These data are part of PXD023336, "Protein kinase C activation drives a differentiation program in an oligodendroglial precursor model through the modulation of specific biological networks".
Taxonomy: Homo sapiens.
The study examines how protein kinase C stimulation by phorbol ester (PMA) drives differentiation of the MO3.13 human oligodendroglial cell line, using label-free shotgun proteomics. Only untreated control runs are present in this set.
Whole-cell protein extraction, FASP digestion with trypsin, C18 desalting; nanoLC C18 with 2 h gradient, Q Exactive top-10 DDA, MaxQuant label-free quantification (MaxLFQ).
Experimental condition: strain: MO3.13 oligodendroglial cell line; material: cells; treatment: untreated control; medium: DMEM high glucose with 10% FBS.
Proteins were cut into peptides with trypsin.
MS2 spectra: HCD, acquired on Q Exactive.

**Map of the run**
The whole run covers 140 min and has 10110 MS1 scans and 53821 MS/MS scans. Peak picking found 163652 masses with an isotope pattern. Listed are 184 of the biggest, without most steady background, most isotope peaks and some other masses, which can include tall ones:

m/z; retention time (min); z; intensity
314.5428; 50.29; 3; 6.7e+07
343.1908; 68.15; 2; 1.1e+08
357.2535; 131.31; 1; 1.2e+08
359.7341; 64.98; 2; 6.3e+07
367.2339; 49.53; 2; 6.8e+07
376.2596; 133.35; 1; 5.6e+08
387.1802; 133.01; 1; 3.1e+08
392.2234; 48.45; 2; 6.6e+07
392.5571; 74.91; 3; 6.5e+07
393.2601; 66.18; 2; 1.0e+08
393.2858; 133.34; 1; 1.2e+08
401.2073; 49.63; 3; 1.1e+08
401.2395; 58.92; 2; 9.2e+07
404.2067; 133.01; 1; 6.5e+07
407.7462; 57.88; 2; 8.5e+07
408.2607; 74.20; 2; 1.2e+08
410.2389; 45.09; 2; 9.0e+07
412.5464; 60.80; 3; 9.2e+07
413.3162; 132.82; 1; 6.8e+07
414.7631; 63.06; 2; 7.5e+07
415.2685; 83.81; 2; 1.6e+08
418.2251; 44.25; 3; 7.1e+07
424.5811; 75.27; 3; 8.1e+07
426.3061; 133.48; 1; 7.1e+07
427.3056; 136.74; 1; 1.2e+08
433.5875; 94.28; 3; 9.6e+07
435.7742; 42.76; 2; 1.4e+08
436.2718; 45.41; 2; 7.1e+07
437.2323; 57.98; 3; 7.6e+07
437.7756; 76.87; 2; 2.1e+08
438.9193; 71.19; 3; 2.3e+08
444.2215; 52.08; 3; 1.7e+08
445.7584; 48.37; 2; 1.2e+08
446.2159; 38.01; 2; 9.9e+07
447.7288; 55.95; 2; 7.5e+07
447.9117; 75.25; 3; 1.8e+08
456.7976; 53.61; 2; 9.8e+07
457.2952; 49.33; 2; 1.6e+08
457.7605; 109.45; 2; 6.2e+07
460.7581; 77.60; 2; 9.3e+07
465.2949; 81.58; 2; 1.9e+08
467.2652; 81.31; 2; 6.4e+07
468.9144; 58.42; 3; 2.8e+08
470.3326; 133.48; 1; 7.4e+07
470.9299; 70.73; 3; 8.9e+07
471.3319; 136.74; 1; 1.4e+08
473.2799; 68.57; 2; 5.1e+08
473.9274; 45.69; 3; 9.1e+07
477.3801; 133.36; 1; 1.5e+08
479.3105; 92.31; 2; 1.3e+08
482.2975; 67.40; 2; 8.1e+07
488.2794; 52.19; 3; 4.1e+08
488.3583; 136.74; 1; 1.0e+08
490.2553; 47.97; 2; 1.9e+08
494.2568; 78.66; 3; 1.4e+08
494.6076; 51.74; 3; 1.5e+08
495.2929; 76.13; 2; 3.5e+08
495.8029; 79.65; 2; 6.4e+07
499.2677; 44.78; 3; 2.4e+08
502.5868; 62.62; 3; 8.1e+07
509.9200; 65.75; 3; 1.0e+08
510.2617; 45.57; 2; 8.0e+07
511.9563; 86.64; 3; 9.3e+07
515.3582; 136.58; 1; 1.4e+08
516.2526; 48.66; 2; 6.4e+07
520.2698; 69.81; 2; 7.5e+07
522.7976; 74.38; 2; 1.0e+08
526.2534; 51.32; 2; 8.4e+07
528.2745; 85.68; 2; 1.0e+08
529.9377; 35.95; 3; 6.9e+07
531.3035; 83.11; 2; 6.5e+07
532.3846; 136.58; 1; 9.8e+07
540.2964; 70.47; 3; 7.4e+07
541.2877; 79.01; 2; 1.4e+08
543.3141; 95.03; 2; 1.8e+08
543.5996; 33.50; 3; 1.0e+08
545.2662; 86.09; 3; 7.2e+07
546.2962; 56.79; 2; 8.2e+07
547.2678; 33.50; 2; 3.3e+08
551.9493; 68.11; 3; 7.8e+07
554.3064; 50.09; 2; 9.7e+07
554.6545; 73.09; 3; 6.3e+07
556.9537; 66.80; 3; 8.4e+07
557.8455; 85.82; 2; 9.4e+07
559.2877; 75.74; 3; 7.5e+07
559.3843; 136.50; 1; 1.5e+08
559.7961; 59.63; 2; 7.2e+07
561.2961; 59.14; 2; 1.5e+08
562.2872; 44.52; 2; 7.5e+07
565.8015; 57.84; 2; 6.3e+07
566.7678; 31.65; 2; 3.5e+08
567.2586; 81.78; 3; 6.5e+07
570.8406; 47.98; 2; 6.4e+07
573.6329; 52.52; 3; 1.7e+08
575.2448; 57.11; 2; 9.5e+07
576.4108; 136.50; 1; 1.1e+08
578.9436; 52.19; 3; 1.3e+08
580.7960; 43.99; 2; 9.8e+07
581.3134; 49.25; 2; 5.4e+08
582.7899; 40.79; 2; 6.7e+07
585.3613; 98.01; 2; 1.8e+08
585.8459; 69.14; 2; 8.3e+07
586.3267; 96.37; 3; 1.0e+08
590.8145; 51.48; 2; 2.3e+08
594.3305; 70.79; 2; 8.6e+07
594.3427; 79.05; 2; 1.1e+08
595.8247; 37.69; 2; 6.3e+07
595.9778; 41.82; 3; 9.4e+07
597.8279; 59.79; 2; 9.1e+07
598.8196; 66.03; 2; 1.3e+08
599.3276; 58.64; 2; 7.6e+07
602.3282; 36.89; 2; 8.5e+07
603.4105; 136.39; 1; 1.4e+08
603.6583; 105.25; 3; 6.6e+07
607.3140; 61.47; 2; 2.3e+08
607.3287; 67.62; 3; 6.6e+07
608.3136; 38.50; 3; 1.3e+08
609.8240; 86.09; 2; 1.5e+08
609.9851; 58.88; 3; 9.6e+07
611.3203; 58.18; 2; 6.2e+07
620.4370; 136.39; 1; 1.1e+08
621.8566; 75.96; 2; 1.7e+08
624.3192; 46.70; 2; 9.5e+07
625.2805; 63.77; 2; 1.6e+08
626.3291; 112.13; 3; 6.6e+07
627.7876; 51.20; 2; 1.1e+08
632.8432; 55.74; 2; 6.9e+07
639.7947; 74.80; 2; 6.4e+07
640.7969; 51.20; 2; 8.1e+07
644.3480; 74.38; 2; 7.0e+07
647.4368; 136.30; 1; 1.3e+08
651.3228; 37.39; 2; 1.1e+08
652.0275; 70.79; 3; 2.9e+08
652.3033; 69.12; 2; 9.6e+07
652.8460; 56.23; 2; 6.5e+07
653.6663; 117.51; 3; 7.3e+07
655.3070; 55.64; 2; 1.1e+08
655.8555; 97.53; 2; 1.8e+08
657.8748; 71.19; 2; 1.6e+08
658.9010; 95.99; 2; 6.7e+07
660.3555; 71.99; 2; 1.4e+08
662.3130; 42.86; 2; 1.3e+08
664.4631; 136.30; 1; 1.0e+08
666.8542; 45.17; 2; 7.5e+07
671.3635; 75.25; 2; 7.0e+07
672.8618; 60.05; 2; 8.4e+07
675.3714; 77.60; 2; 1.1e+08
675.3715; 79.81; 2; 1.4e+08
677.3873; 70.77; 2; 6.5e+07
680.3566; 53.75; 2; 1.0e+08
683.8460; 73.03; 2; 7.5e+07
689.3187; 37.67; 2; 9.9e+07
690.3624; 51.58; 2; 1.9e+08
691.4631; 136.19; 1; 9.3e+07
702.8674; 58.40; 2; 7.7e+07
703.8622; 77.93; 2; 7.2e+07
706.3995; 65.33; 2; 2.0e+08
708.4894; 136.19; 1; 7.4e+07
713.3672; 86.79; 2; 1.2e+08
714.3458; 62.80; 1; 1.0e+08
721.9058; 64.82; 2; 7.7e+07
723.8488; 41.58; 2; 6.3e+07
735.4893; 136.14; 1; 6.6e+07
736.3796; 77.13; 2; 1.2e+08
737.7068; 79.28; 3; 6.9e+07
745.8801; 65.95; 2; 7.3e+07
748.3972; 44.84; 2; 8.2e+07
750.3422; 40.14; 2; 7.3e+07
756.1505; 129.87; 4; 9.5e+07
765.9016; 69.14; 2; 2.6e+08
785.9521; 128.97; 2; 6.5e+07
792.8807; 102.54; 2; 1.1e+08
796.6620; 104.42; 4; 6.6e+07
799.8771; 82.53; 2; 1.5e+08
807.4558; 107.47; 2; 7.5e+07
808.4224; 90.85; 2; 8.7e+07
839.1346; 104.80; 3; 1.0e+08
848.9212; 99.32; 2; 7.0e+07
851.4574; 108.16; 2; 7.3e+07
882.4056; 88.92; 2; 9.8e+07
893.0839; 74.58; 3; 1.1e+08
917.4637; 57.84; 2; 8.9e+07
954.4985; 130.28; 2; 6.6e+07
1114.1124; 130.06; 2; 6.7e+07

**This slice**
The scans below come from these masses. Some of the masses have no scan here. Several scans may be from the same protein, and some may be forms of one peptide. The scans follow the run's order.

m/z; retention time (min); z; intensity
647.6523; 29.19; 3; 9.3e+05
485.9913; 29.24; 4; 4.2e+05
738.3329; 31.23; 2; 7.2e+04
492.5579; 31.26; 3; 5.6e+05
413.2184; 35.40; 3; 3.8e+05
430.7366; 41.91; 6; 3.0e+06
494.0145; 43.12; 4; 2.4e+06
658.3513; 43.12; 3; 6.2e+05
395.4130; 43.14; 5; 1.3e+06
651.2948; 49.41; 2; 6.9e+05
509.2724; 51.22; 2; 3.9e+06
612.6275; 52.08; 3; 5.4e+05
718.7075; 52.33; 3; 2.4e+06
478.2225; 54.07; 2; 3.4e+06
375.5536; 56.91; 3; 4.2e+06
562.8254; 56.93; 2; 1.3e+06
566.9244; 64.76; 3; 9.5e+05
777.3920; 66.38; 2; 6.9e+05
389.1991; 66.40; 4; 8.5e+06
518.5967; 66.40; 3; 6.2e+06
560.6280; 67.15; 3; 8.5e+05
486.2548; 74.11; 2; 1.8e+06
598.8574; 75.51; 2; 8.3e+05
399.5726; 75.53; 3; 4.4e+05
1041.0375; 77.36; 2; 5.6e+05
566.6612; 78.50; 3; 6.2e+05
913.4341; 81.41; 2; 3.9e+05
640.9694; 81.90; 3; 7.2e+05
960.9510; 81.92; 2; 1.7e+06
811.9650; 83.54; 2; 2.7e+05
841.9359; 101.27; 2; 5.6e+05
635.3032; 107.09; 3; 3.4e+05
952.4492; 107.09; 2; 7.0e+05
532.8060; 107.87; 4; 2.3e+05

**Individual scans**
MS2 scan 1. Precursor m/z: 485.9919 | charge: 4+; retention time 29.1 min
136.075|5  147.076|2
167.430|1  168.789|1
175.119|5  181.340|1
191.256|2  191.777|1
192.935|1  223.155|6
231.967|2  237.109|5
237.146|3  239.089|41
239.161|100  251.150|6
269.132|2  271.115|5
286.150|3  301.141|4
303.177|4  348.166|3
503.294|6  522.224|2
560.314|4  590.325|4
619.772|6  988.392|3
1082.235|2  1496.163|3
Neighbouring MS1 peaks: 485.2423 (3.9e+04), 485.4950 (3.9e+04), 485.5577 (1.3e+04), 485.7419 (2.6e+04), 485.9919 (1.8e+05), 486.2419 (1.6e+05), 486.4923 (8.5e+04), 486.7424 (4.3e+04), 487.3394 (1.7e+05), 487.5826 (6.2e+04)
Ions assigned:
* 175.119 = y1 +R
* 303.177 = y2 +Q
* 503.294 = y4 +SI
* 590.325 = y5 +S
* 251.150 = b2 +HL
* 619.772 = b11++
* 286.150 = y2-NH3
* 348.166 = b3-H2O
* 522.224 = b5-H2O
* 223.155 = a2
Sequence: HLDSSSNERPDISSIQR 90%

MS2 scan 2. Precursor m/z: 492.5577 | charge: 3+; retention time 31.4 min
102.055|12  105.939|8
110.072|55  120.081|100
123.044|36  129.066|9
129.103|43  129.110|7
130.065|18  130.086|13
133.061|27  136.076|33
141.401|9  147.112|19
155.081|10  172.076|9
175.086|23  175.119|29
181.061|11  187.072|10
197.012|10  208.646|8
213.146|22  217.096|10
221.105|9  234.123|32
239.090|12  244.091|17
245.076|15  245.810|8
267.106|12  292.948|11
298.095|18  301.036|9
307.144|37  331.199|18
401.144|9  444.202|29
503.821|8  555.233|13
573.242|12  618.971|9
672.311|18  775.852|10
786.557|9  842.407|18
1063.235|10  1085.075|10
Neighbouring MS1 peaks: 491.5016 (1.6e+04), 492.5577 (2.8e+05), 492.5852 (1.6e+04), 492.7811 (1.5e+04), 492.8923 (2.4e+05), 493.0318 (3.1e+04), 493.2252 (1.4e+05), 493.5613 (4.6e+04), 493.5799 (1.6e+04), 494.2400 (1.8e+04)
Ions assigned:
* 147.112 = y1 +K
* 307.144 = y2 +C(+57.02)
* 444.202 = y3 +H
* 573.242 = y4 +E
* 672.311 = y5 +V
* 842.407 = y7 +GL
* 129.103 = y1-H2O
* 130.086 = y1-NH3
* 555.233 = y4-H2O
* 234.123 = a2
* 102.055 = imm(E)
* 110.072 = imm(H)
* 120.081 = imm(F)
Sequence: NFDQEGLVEHC(+57.02)K 99%

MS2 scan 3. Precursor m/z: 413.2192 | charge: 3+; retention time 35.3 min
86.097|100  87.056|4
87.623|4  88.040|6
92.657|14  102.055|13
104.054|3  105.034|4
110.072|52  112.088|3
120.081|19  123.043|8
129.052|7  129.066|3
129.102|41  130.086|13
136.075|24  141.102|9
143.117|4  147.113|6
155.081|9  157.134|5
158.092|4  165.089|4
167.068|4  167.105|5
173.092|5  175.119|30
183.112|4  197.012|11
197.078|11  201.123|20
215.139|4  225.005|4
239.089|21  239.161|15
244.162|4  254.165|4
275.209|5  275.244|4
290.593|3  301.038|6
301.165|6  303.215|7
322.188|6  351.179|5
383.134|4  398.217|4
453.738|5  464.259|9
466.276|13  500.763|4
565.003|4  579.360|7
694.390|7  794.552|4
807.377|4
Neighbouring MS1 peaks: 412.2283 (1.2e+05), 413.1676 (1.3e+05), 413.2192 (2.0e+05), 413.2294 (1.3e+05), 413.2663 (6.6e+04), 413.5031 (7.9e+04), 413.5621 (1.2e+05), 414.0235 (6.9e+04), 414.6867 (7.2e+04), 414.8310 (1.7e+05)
Ions assigned:
* 175.119 = y1 +R
* 303.215 = y2 +K
* 466.276 = y3 +Y
* 579.360 = y4 +L
* 694.390 = y5 +D
* 398.217 = y6++ +T
* 158.092 = y1-NH3
* 453.738 = y7-H2O++
* 102.055 = a1
* 173.092 = a2
* 86.097 = imm(L/I)
* 88.040 = imm(D)
* 112.088 = imm(R-NH3)
* 136.075 = imm(Y)
Sequence: EALETDLYKR 99%

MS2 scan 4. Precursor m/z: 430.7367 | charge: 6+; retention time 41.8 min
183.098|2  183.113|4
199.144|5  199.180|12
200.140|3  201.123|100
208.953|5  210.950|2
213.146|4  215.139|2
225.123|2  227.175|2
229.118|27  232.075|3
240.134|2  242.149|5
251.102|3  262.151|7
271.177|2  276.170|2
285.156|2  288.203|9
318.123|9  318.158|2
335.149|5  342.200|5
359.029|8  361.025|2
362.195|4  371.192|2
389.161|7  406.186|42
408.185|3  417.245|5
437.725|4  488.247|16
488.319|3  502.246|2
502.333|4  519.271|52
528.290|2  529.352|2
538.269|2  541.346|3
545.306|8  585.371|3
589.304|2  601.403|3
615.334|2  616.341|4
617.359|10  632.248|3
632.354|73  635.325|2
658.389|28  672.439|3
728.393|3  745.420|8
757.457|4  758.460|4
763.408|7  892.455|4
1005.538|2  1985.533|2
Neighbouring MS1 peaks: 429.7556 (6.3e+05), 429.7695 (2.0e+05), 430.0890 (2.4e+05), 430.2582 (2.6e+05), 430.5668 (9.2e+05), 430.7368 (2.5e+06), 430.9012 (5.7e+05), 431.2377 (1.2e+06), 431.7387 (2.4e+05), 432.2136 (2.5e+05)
Ions assigned: nothing assigned
Sequence: unidentified

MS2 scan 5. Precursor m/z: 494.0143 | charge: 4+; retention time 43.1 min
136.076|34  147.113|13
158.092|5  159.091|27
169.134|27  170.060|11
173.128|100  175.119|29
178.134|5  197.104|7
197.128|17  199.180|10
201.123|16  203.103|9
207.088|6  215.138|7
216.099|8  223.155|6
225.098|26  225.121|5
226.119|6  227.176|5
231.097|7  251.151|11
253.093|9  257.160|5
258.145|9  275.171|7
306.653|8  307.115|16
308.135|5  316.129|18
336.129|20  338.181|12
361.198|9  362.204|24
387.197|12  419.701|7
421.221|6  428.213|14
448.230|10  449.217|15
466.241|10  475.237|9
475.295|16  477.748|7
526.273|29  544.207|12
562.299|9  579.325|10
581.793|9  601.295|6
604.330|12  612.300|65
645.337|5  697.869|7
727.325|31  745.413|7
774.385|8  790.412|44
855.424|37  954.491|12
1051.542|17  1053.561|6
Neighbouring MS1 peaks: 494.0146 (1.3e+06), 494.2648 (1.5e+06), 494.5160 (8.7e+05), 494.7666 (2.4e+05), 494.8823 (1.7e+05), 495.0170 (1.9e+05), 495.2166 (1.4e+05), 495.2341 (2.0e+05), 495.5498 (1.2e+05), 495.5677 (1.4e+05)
Ions assigned:
* 175.119 = y1 +R
* 361.198 = y2 +W
* 475.237 = y3 +N
* 612.300 = y4 +H
* 306.653 = y4++
* 727.325 = y5 +D
* 855.424 = y6 +K
* 428.213 = y6++
* 954.491 = y7 +V
* 477.748 = y7++
* 1051.542 = y8 +P
* 526.273 = y8++
* 697.869 = y11++ +LTE
* 466.241 = b4
* 579.325 = b5 +L
* 158.092 = y1-NH3
* 419.701 = y6-NH3++
* 581.793 = y9-H2O++
* 225.121 = b2-NH3
* 448.230 = b4-H2O
* 449.217 = b4-NH3
* 562.299 = b5-NH3
* 169.134 = int(PV-CO)
* 197.104 = int(SH-CO)
* 197.128 = int(PV)
* 199.180 = int(LL-CO)
* 203.103 = int(TE-CO)
* 207.088 = int(SH-H2O)
* 215.138 = int(LT)
* 216.099 = int(QS)
* 223.155 = int(HL-CO)
* 225.098 = int(SH)
* 227.176 = int(LL)
* 231.097 = int(TE)
* 251.151 = int(HL)
* 253.093 = int(DH)
* 338.181 = int(SHL)
* 159.091 = imm(W)
Sequence: LQSHLLTEPVKDHNWR 99%

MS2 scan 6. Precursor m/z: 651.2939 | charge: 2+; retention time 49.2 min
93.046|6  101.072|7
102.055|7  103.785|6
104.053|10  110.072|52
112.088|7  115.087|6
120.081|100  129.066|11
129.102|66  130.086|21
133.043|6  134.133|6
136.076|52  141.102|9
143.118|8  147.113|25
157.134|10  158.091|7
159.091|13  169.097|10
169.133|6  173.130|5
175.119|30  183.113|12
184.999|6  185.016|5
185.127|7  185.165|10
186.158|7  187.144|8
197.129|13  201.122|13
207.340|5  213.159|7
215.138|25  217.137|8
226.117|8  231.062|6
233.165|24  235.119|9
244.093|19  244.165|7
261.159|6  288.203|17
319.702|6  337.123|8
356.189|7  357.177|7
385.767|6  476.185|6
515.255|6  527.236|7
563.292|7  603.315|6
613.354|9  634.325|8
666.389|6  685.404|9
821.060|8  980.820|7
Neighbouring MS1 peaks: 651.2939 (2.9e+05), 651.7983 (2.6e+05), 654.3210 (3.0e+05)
Ions assigned: nothing assigned
Sequence: unidentified

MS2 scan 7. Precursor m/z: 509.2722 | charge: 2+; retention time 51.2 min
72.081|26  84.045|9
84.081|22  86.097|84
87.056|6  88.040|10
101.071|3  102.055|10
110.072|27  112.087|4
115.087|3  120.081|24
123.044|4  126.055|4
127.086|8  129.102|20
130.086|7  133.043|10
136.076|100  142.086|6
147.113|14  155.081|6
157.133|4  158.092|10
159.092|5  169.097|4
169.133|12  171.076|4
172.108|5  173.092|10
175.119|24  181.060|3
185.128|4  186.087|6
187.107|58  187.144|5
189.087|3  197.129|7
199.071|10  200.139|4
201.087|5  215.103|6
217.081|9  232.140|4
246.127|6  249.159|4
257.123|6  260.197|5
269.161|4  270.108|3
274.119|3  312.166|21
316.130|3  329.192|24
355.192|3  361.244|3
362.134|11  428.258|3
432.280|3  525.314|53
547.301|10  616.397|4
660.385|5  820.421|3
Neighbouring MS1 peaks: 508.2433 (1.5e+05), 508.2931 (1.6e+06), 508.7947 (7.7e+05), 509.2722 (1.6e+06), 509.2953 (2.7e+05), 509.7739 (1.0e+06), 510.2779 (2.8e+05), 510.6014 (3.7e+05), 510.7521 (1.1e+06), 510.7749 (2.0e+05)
Ions assigned:
* 175.119 = y1 +R
* 232.140 = y2 +G
* 329.192 = y3 +P
* 428.258 = y4 +V
* 525.314 = y5 +P
* 217.081 = b2 +ES
* 158.092 = y1-NH3
* 312.166 = y3-NH3
* 199.071 = b2-H2O
* 362.134 = b3-H2O
* 102.055 = a1
* 189.087 = a2
* 127.086 = int(PG-CO)
* 155.081 = int(PG)
* 169.133 = int(PV-CO)
* 197.129 = int(PV)
* 72.081 = imm(V)
* 84.045 = imm(E-H2O)
* 86.097 = imm(L/I)
* 112.087 = imm(R-NH3)
* 136.076 = imm(Y)
Sequence: ESYLPVPGR 99%

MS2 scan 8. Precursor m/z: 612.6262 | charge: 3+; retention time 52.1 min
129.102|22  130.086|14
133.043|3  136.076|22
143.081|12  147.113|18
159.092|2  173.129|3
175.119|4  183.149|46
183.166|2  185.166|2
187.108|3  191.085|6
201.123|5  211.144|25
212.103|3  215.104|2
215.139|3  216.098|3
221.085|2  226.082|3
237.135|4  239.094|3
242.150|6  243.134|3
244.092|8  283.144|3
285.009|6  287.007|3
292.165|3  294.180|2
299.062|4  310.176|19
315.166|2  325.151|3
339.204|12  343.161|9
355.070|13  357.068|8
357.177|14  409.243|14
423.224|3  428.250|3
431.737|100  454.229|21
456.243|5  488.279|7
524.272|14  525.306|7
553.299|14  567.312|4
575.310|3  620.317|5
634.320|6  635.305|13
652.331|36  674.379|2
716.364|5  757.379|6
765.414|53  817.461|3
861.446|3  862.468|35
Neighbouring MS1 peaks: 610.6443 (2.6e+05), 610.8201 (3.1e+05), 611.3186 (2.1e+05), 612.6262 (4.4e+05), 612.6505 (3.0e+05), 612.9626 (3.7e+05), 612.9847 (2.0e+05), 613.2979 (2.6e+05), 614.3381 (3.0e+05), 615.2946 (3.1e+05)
Ions assigned:
* 175.119 = y1 +R
* 620.317 = y5
* 757.379 = y6 +H
* 191.085 = a2
Sequence: SMSSSLSASQLHTVNMR 60%

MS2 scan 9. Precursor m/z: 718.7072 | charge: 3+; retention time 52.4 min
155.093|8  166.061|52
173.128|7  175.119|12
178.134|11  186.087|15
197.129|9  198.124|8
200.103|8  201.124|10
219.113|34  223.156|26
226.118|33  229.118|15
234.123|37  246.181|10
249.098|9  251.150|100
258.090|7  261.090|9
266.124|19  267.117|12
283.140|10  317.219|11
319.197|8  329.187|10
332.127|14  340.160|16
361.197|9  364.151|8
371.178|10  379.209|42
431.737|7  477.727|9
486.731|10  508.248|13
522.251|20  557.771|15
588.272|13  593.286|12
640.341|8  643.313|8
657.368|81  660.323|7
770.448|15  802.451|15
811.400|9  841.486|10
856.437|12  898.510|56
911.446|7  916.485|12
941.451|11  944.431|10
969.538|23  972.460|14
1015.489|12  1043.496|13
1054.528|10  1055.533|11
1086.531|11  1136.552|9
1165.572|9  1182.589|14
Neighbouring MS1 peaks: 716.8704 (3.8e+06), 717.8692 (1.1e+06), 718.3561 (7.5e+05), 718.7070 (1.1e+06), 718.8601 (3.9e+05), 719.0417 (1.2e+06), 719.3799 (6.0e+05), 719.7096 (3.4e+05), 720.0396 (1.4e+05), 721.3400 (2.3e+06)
Ions assigned:
* 175.119 = y1 +R
* 657.368 = y6
* 329.187 = y6++
* 770.448 = y7 +L
* 841.486 = y8 +A
* 898.510 = y9 +G
* 969.538 = y10 +A
* 229.118 = b2 +VE
* 972.460 = b9
* 486.731 = b9++
* 1043.496 = b10 +A
* 522.251 = b10++
* 557.771 = b11++ +A
* 593.286 = b12++ +A
* 640.341 = y6-NH3
* 477.727 = b9-H2O++
* 201.124 = a2
* 200.103 = int(GAA)
* 283.140 = int(PQG)
Sequence: VEVRPSC(+57.02)SGAAAAGALPQGLSR 90%

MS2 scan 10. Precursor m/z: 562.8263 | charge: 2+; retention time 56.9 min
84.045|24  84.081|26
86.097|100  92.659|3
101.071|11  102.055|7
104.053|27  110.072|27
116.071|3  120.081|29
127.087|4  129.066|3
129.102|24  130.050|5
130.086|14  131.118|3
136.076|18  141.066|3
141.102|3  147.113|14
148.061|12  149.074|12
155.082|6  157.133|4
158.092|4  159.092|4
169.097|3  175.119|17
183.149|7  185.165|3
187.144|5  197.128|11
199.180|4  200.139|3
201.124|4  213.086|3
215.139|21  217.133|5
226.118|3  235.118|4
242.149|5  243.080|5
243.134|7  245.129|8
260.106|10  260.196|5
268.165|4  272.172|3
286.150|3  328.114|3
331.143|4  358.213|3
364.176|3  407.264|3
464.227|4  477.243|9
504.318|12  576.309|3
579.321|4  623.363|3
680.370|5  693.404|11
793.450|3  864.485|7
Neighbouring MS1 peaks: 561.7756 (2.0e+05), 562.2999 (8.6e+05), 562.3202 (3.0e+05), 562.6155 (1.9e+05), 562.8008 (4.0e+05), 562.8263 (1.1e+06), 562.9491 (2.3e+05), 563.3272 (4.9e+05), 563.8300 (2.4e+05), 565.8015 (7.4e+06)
Ions assigned:
* 147.113 = y1 +K
* 260.196 = y2 +L
* 407.264 = y3 +F
* 504.318 = y4 +P
* 243.134 = b2 +EL
* 129.102 = y1-H2O
* 130.086 = y1-NH3
* 102.055 = a1
* 215.139 = a2
* 358.213 = int(PFL)
* 84.045 = imm(E-H2O)
* 84.081 = imm(K-NH3)
* 86.097 = imm(L/I)
* 101.071 = imm(Q)
* 110.072 = imm(H)
* 120.081 = imm(F)
Sequence: ELLQHPFLK 99%

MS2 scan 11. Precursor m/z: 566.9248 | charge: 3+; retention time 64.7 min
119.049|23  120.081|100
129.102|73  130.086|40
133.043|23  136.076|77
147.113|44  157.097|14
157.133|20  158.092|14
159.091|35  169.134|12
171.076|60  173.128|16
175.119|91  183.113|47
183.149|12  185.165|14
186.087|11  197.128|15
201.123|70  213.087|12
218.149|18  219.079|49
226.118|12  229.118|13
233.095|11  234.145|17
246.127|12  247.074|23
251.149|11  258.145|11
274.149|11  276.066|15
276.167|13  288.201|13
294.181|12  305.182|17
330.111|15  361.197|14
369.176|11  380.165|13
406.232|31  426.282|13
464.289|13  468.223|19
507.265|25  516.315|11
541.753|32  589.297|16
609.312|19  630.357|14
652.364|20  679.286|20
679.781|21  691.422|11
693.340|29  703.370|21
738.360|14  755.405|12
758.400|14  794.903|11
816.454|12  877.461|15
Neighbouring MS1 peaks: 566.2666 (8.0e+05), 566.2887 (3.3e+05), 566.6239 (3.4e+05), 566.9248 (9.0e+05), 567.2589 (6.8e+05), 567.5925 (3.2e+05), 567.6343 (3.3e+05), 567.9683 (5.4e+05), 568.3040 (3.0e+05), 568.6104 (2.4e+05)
Ions assigned:
* 175.119 = y1 +R
* 274.149 = y4++ +DTR
* 468.223 = y7++ +C(+57.02)LD
* 541.753 = y8++ +F
* 679.286 = y10++ +C(+57.02)D
* 229.118 = b2 +EV
* 158.092 = y1-NH3
* 201.123 = a2
* 120.081 = imm(F)
* 133.043 = imm(C(cam))
Sequence: EVLC(+57.02)DFC(+57.02)LDDTRR 99%

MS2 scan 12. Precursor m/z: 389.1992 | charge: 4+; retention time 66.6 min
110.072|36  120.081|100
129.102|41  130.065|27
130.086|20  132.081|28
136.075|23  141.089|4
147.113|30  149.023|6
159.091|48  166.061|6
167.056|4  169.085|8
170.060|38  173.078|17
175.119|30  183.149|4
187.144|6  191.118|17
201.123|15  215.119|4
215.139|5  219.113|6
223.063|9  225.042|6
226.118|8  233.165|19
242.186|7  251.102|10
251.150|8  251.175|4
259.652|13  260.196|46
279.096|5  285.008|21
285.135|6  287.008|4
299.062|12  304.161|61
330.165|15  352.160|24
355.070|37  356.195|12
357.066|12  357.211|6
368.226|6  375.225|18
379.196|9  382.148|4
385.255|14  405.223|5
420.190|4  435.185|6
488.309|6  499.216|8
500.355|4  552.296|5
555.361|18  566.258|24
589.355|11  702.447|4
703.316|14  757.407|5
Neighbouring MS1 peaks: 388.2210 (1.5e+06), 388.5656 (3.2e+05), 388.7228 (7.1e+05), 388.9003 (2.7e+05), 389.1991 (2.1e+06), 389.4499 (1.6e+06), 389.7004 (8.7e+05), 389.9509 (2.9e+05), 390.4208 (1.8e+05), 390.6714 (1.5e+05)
Ions assigned:
* 175.119 = y1 +R
* 304.161 = y2 +E
* 566.258 = y4 +FD
* 703.316 = y5 +H
* 352.160 = y5++
* 242.186 = b2 +LK
* 357.211 = b3 +D
* 379.196 = b9+++
* 110.072 = imm(H)
* 120.081 = imm(F)
* 136.075 = imm(Y)
Sequence: LKDYAFIHFDER 99%

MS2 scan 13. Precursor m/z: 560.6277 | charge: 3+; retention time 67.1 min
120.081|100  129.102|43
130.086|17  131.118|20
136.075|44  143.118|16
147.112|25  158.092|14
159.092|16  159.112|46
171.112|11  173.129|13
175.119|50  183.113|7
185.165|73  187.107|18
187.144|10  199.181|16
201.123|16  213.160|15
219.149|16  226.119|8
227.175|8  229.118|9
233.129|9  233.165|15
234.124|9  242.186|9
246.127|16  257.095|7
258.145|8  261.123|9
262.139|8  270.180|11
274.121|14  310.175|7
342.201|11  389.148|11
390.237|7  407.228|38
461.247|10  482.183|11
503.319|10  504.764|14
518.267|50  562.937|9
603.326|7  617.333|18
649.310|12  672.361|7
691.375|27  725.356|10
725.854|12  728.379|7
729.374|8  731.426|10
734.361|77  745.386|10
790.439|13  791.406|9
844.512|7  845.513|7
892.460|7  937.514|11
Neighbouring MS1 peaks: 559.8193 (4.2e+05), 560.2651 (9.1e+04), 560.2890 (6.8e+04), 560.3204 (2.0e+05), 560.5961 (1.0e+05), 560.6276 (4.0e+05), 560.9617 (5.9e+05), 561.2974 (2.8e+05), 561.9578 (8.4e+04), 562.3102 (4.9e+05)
Ions assigned: nothing assigned
Sequence: no reliable match

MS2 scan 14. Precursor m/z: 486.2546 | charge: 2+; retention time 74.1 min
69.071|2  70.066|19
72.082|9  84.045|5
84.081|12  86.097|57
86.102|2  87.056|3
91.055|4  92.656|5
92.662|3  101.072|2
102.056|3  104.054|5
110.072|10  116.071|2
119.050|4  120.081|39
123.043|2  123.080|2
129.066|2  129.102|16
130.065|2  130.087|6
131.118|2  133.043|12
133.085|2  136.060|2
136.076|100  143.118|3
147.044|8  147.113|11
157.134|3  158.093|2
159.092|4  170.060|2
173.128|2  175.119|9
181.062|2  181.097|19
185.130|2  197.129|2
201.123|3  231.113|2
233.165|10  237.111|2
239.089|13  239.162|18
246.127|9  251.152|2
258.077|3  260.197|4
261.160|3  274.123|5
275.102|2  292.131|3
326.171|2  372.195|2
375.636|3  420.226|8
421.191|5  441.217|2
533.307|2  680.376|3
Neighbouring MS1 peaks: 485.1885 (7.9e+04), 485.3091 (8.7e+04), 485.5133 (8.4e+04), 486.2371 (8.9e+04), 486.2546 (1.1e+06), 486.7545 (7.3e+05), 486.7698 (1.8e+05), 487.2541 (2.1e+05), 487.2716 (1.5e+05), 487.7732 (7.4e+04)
Ions assigned:
* 147.113 = y1 +K
* 260.197 = y2 +L
* 420.226 = y3 +C(+57.02)
* 533.307 = y4 +L
* 680.376 = y5 +F
* 292.131 = b2 +YQ
* 129.102 = y1-H2O
* 130.087 = y1-NH3
* 274.123 = b2-H2O
* 275.102 = b2-NH3
* 421.191 = b3-H2O
* 233.165 = int(FL-CO)
* 261.160 = int(FL)
* 84.045 = imm(Q-NH3)
* 84.081 = imm(K-NH3)
* 86.097 = imm(L/I)
* 101.072 = imm(Q)
* 120.081 = imm(F)
* 133.043 = imm(C(cam))
* 136.076 = imm(Y)
Sequence: YQFLC(+57.02)LK 98%

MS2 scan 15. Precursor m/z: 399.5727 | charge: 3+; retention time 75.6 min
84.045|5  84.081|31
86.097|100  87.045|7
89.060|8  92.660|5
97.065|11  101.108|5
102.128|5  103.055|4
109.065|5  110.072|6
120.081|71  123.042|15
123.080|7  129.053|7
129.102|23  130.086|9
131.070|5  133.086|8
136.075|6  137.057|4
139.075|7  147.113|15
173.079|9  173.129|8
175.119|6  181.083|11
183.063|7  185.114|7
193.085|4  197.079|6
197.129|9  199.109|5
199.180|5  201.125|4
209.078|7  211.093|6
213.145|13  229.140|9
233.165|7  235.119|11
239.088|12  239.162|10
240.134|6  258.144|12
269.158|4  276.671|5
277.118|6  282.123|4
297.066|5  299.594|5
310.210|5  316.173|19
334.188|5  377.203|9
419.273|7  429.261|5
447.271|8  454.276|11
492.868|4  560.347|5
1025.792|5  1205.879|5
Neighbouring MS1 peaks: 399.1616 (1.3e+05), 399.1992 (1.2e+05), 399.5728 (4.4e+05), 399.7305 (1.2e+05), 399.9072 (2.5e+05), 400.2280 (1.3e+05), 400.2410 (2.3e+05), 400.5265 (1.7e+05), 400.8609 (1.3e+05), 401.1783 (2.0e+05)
Ions assigned:
* 147.113 = y1 +K
* 377.203 = y3 +TE
* 235.119 = b2 +HP
* 334.188 = b3 +V
* 447.271 = b4 +L
* 129.102 = y1-H2O
* 130.086 = y1-NH3
* 258.144 = y2-H2O
* 316.173 = b3-H2O
* 429.261 = b4-H2O
* 419.273 = a4
* 197.129 = int(PV)
* 310.210 = int(PVL)
* 84.045 = imm(E-H2O)
* 84.081 = imm(K-NH3)
* 86.097 = imm(L/I)
* 101.108 = imm(K)
* 110.072 = imm(H)
* 120.081 = imm(F)
Sequence: HPVLIFITEK 99%

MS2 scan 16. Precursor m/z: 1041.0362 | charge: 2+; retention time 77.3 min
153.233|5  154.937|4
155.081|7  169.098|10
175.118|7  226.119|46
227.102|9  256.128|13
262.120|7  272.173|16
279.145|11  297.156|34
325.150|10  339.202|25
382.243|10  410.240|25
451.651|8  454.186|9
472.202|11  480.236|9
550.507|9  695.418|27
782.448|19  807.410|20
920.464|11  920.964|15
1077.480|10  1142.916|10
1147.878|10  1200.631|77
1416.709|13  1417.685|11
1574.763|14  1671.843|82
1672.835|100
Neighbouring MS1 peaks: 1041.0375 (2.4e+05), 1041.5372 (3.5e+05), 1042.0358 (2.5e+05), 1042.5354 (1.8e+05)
Ions assigned:
* 175.118 = y1 +R
* 272.173 = y2 +P
* 695.418 = y7
* 782.448 = y8 +S
* 1200.631 = y12
* 1416.709 = y14 +SE
* 1574.763 = y16 +GT
* 1671.843 = y17 +P
* 169.098 = b2 +AP
* 297.156 = b3 +Q
* 410.240 = b4 +L
* 279.145 = b3-H2O
* 382.243 = a4
* 155.081 = int(PG)
* 226.119 = int(PQ)
* 227.102 = int(EP)
* 256.128 = int(PGT)
* 339.202 = int(PQL)
* 472.202 = int(PGTSE)
* 1672.835 = y17 isotope
Sequence: APQLPGTSEPSAYSPGGLVPR 99%

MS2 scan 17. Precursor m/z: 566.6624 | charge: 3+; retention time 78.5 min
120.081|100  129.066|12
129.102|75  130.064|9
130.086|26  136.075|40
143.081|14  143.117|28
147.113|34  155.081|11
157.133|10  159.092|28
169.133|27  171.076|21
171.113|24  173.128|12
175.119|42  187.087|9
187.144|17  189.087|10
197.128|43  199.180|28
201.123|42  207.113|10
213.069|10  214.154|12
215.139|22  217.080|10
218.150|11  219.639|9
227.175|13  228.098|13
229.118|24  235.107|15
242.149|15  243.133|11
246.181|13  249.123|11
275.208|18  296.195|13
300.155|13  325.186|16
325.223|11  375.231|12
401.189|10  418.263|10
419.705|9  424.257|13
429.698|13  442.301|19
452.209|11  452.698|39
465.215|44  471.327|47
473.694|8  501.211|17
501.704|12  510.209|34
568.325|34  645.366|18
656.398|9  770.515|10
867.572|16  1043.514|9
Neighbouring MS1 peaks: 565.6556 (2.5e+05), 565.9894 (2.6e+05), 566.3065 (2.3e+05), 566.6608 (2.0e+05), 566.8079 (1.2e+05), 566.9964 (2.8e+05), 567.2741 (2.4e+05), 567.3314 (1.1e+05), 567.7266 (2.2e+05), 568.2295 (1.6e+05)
Ions assigned:
* 147.113 = y1 +K
* 275.208 = y2 +K
* 471.327 = y4 +PV
* 770.515 = y7 +SLV
* 867.572 = y8 +P
* 189.087 = b2 +ST
* 129.102 = y1-H2O
* 130.086 = y1-NH3
* 171.076 = b2-H2O
* 228.098 = b3-H2O
Sequence: STGLELETPSLVPVKK 90%

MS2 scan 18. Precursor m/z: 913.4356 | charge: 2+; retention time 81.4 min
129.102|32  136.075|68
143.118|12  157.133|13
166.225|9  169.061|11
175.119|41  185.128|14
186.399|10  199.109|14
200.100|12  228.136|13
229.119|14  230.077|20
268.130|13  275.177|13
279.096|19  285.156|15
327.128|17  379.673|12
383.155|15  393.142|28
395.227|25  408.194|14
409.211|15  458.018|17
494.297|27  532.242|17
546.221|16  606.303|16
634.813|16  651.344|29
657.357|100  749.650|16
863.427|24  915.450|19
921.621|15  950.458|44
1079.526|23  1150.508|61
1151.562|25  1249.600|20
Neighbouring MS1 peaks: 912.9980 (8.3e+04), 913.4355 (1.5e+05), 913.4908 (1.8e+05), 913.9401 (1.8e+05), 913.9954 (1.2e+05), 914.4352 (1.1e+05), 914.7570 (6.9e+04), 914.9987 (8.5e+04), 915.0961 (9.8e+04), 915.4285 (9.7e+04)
Ions assigned:
* 175.119 = y1 +R
* 651.344 = y5
* 863.427 = y7 +PD
* 950.458 = y8 +S
* 1249.600 = y11 +VAE
* 185.128 = b2 +AL
* 157.133 = a2
* 285.156 = int(NVA)
* 393.142 = int(YDN)
* 136.075 = imm(Y)
Sequence: ALYDNVAESPDELSFR 90%

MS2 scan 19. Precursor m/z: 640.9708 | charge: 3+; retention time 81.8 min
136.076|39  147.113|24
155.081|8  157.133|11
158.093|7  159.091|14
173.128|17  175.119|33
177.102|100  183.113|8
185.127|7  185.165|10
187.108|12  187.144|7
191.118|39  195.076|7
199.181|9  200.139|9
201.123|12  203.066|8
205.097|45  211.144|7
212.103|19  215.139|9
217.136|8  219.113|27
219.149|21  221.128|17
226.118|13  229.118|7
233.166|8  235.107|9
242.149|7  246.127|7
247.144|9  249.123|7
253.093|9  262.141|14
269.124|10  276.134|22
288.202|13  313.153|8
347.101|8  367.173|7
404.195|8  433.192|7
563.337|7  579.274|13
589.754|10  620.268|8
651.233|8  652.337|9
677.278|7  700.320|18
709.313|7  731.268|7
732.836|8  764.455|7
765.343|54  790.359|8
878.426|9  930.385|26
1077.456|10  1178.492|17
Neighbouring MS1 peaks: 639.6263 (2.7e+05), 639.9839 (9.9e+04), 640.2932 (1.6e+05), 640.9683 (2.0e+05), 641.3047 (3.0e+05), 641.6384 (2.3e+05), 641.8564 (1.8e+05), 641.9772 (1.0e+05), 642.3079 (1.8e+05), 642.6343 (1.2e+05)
Ions assigned:
* 175.119 = y1 +R
* 288.202 = y2 +I
* 579.274 = y4 +C(+57.02)M
* 765.343 = y6 +GE
* 878.426 = y7 +L
* 212.103 = b2 +NP
* 269.124 = b3 +G
* 930.385 = b9
* 158.093 = y1-NH3
* 195.076 = b2-NH3
* 313.153 = int(PQS)
* 347.101 = int(GEC(+57.02))
* 136.076 = imm(Y)
Sequence: NPGYPQSEGLLGEC(+57.02)MIR 99%

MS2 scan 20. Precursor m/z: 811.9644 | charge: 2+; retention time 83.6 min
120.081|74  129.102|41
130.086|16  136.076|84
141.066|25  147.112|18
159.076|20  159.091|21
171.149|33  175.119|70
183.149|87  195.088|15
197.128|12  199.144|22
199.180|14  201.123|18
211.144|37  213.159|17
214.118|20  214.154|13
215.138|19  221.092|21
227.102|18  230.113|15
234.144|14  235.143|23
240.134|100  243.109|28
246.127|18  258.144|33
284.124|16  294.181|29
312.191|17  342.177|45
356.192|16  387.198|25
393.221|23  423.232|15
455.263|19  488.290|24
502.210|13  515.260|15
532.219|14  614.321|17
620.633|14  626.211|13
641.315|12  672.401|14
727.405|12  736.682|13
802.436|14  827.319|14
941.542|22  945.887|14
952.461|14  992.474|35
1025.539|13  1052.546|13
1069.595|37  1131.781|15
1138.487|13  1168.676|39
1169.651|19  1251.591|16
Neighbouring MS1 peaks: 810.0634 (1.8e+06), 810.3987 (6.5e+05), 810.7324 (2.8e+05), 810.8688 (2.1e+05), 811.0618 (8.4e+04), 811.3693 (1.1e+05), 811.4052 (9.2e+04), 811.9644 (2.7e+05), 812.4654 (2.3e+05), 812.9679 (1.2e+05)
Ions assigned:
* 175.119 = y1 +R
* 387.198 = y3 +PD
* 515.260 = y4 +Q
* 614.321 = y5 +V
* 727.405 = y6 +I
* 941.542 = y8 +TL
* 1069.595 = y9 +Q
* 1168.676 = y10 +V
* 214.118 = b2 +VN
* 342.177 = b3 +Q
* 455.263 = b4 +L
* 356.192 = int(NQL)
Sequence: VNQLVQTLIVQPDR 99%

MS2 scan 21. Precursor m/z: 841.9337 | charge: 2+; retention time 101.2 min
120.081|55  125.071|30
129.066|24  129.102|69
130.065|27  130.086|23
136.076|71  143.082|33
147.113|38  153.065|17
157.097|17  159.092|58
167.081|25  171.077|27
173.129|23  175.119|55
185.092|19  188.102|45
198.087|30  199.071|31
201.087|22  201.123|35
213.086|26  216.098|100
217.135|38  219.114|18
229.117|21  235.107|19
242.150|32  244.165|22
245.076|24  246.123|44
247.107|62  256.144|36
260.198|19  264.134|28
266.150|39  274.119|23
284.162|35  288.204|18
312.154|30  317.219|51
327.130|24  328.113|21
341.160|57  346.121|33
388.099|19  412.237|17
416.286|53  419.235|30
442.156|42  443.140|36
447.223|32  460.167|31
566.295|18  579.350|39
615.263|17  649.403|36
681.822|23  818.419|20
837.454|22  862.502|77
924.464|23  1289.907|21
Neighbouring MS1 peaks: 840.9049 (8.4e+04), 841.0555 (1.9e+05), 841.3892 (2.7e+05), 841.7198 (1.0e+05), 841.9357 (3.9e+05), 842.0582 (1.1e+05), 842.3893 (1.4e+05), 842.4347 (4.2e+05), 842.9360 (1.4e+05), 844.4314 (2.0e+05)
Ions assigned:
* 147.113 = y1 +K
* 260.198 = y2 +L
* 317.219 = y3 +G
* 416.286 = y4 +V
* 579.350 = y5 +Y
* 862.502 = y8 +PSV
* 216.098 = b2 +NT
* 460.167 = b4 +ED
* 129.102 = y1-H2O
* 130.086 = y1-NH3
* 198.087 = b2-H2O
* 199.071 = b2-NH3
* 327.130 = b3-H2O
* 328.113 = b3-NH3
* 442.156 = b4-H2O
* 443.140 = b4-NH3
* 188.102 = a2
* 266.150 = int(PSV-H2O)
* 284.162 = int(PSV)
* 346.121 = int(TED)
* 447.223 = int(PSVY)
* 120.081 = imm(F)
* 136.076 = imm(Y)
Sequence: NTEDITFPSVYVGLK 99%

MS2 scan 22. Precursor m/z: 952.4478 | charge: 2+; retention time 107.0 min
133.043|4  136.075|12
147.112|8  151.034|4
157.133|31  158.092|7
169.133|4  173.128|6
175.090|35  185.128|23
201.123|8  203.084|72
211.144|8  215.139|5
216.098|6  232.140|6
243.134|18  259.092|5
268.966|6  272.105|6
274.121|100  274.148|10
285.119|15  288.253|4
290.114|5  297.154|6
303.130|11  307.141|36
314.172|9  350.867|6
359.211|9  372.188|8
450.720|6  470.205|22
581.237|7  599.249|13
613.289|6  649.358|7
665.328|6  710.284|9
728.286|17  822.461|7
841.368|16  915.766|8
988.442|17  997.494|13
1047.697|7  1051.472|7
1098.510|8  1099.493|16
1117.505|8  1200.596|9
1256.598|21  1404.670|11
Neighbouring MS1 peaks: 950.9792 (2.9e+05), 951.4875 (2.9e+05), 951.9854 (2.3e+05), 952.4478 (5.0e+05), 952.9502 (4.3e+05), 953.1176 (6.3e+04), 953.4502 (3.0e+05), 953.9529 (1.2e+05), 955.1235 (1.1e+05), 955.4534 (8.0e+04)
Ions assigned:
* 147.112 = y1 +K
* 307.141 = y2 +C(+57.02)
* 470.205 = y3 +Y
* 599.249 = y4 +E
* 728.286 = y5 +E
* 841.368 = y6 +L
* 988.442 = y7 +F
* 203.084 = b2 +MA
* 274.121 = b3 +A
* 290.114 = y2-NH3
* 581.237 = y4-H2O
* 710.284 = y5-H2O
* 175.090 = a2
* 157.133 = int(AI-CO)
* 173.128 = int(IS-CO)
* 185.128 = int(AI)
* 201.123 = int(IS)
* 215.139 = int(LE-CO)
* 216.098 = int(NT)
* 243.134 = int(LE)
* 259.092 = int(EE)
* 285.119 = int(SNT-H2O)
* 303.130 = int(SNT)
* 133.043 = imm(C(cam))
* 136.075 = imm(Y)
Sequence: MAAISNTVQFLEEYC(+57.02)K 99%

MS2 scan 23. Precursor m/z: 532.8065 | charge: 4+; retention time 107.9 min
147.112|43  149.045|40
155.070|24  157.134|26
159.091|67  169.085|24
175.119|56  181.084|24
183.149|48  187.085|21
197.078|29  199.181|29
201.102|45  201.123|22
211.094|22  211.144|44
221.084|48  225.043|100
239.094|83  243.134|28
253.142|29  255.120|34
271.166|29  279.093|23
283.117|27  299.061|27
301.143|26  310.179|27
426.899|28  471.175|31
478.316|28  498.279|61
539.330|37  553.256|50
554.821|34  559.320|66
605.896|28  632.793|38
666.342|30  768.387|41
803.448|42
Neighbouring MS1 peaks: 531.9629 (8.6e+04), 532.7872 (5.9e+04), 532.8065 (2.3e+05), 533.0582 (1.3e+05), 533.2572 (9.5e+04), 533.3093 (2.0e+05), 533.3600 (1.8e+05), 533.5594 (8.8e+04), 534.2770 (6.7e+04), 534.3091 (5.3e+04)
Ions assigned:
* 147.112 = y1 +K
* 310.179 = y2 +Y
* 553.256 = y4 +EN
* 666.342 = y5 +L
* 498.279 = b9++
* 554.821 = b10++ +L
* 211.144 = b2-NH3
Sequence: KVITESTVHLIQLLENYK 90%

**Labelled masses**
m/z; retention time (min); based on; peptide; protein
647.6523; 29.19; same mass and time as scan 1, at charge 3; HLDSSSNERPDISSIQR; NT5C2
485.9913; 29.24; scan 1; HLDSSSNERPDISSIQR; NT5C2
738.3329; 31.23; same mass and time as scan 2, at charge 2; NFDQEGLVEHC(+57.02)K; RNF114
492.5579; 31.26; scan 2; NFDQEGLVEHC(+57.02)K; RNF114
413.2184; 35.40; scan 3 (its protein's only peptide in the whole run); EALETDLYKR; XRCC4 (rests on one peptide)
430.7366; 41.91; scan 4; no label; -
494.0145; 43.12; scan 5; LQSHLLTEPVKDHNWR; TRIM16
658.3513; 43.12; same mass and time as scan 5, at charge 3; LQSHLLTEPVKDHNWR; TRIM16
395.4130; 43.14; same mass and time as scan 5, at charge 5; LQSHLLTEPVKDHNWR; TRIM16
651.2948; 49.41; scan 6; no label; -
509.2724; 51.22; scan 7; ESYLPVPGR; CXorf49
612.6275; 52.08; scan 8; SMSSSLSASQLHTVNMR (uncertain); MED24, if the peptide is right
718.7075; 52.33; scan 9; VEVRPSC(+57.02)SGAAAAGALPQGLSR; CXorf49
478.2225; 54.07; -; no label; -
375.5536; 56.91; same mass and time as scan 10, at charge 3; ELLQHPFLK; PAK2 (or a close relative)
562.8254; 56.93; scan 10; ELLQHPFLK; PAK2 (or a close relative)
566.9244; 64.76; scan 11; EVLC(+57.02)DFC(+57.02)LDDTRR; TRIM16
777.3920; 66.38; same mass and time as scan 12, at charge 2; LKDYAFIHFDER; SYNCRIP
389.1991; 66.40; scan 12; LKDYAFIHFDER; SYNCRIP
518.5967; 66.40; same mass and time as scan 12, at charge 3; LKDYAFIHFDER; SYNCRIP
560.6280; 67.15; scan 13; no label; -
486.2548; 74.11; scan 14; YQFLC(+57.02)LK; TBCE
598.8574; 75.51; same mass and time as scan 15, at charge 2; HPVLIFITEK; NOL11
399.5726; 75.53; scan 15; HPVLIFITEK; NOL11
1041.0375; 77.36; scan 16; APQLPGTSEPSAYSPGGLVPR; CXorf49
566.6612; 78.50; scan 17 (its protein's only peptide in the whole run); STGLELETPSLVPVKK; PPP1R10 (rests on one peptide)
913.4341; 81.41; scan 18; ALYDNVAESPDELSFR; BCAR1
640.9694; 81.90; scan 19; NPGYPQSEGLLGEC(+57.02)MIR; SH3GL1
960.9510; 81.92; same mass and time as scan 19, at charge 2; NPGYPQSEGLLGEC(+57.02)MIR; SH3GL1
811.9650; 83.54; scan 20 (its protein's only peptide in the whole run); VNQLVQTLIVQPDR; ARHGAP4 (rests on one peptide)
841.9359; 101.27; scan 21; NTEDITFPSVYVGLK; TRIM16
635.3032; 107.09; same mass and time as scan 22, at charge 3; MAAISNTVQFLEEYC(+57.02)K; TRIM16 (or a close relative)
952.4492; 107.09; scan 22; MAAISNTVQFLEEYC(+57.02)K; TRIM16 (or a close relative)
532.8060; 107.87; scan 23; KVITESTVHLIQLLENYK; TRIM16 (or a close relative)

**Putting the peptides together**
- Scans 5, 11, 21, 22 and 23: 5 peptides of Tripartite motif-containing protein 16 (TRIM16, O95361). These scans cover residues 74-86, 114-129, 272-287, 290-304 and 312-329 of its 564 residues. 2 of the peptides could also come from a close relative.
- Scans 7, 9 and 16: 3 peptides of Uncharacterized protein CXorf49 (CXorf49, A8MYA2). These scans cover residues 249-257, 294-315 and 435-455 of its 514 residues.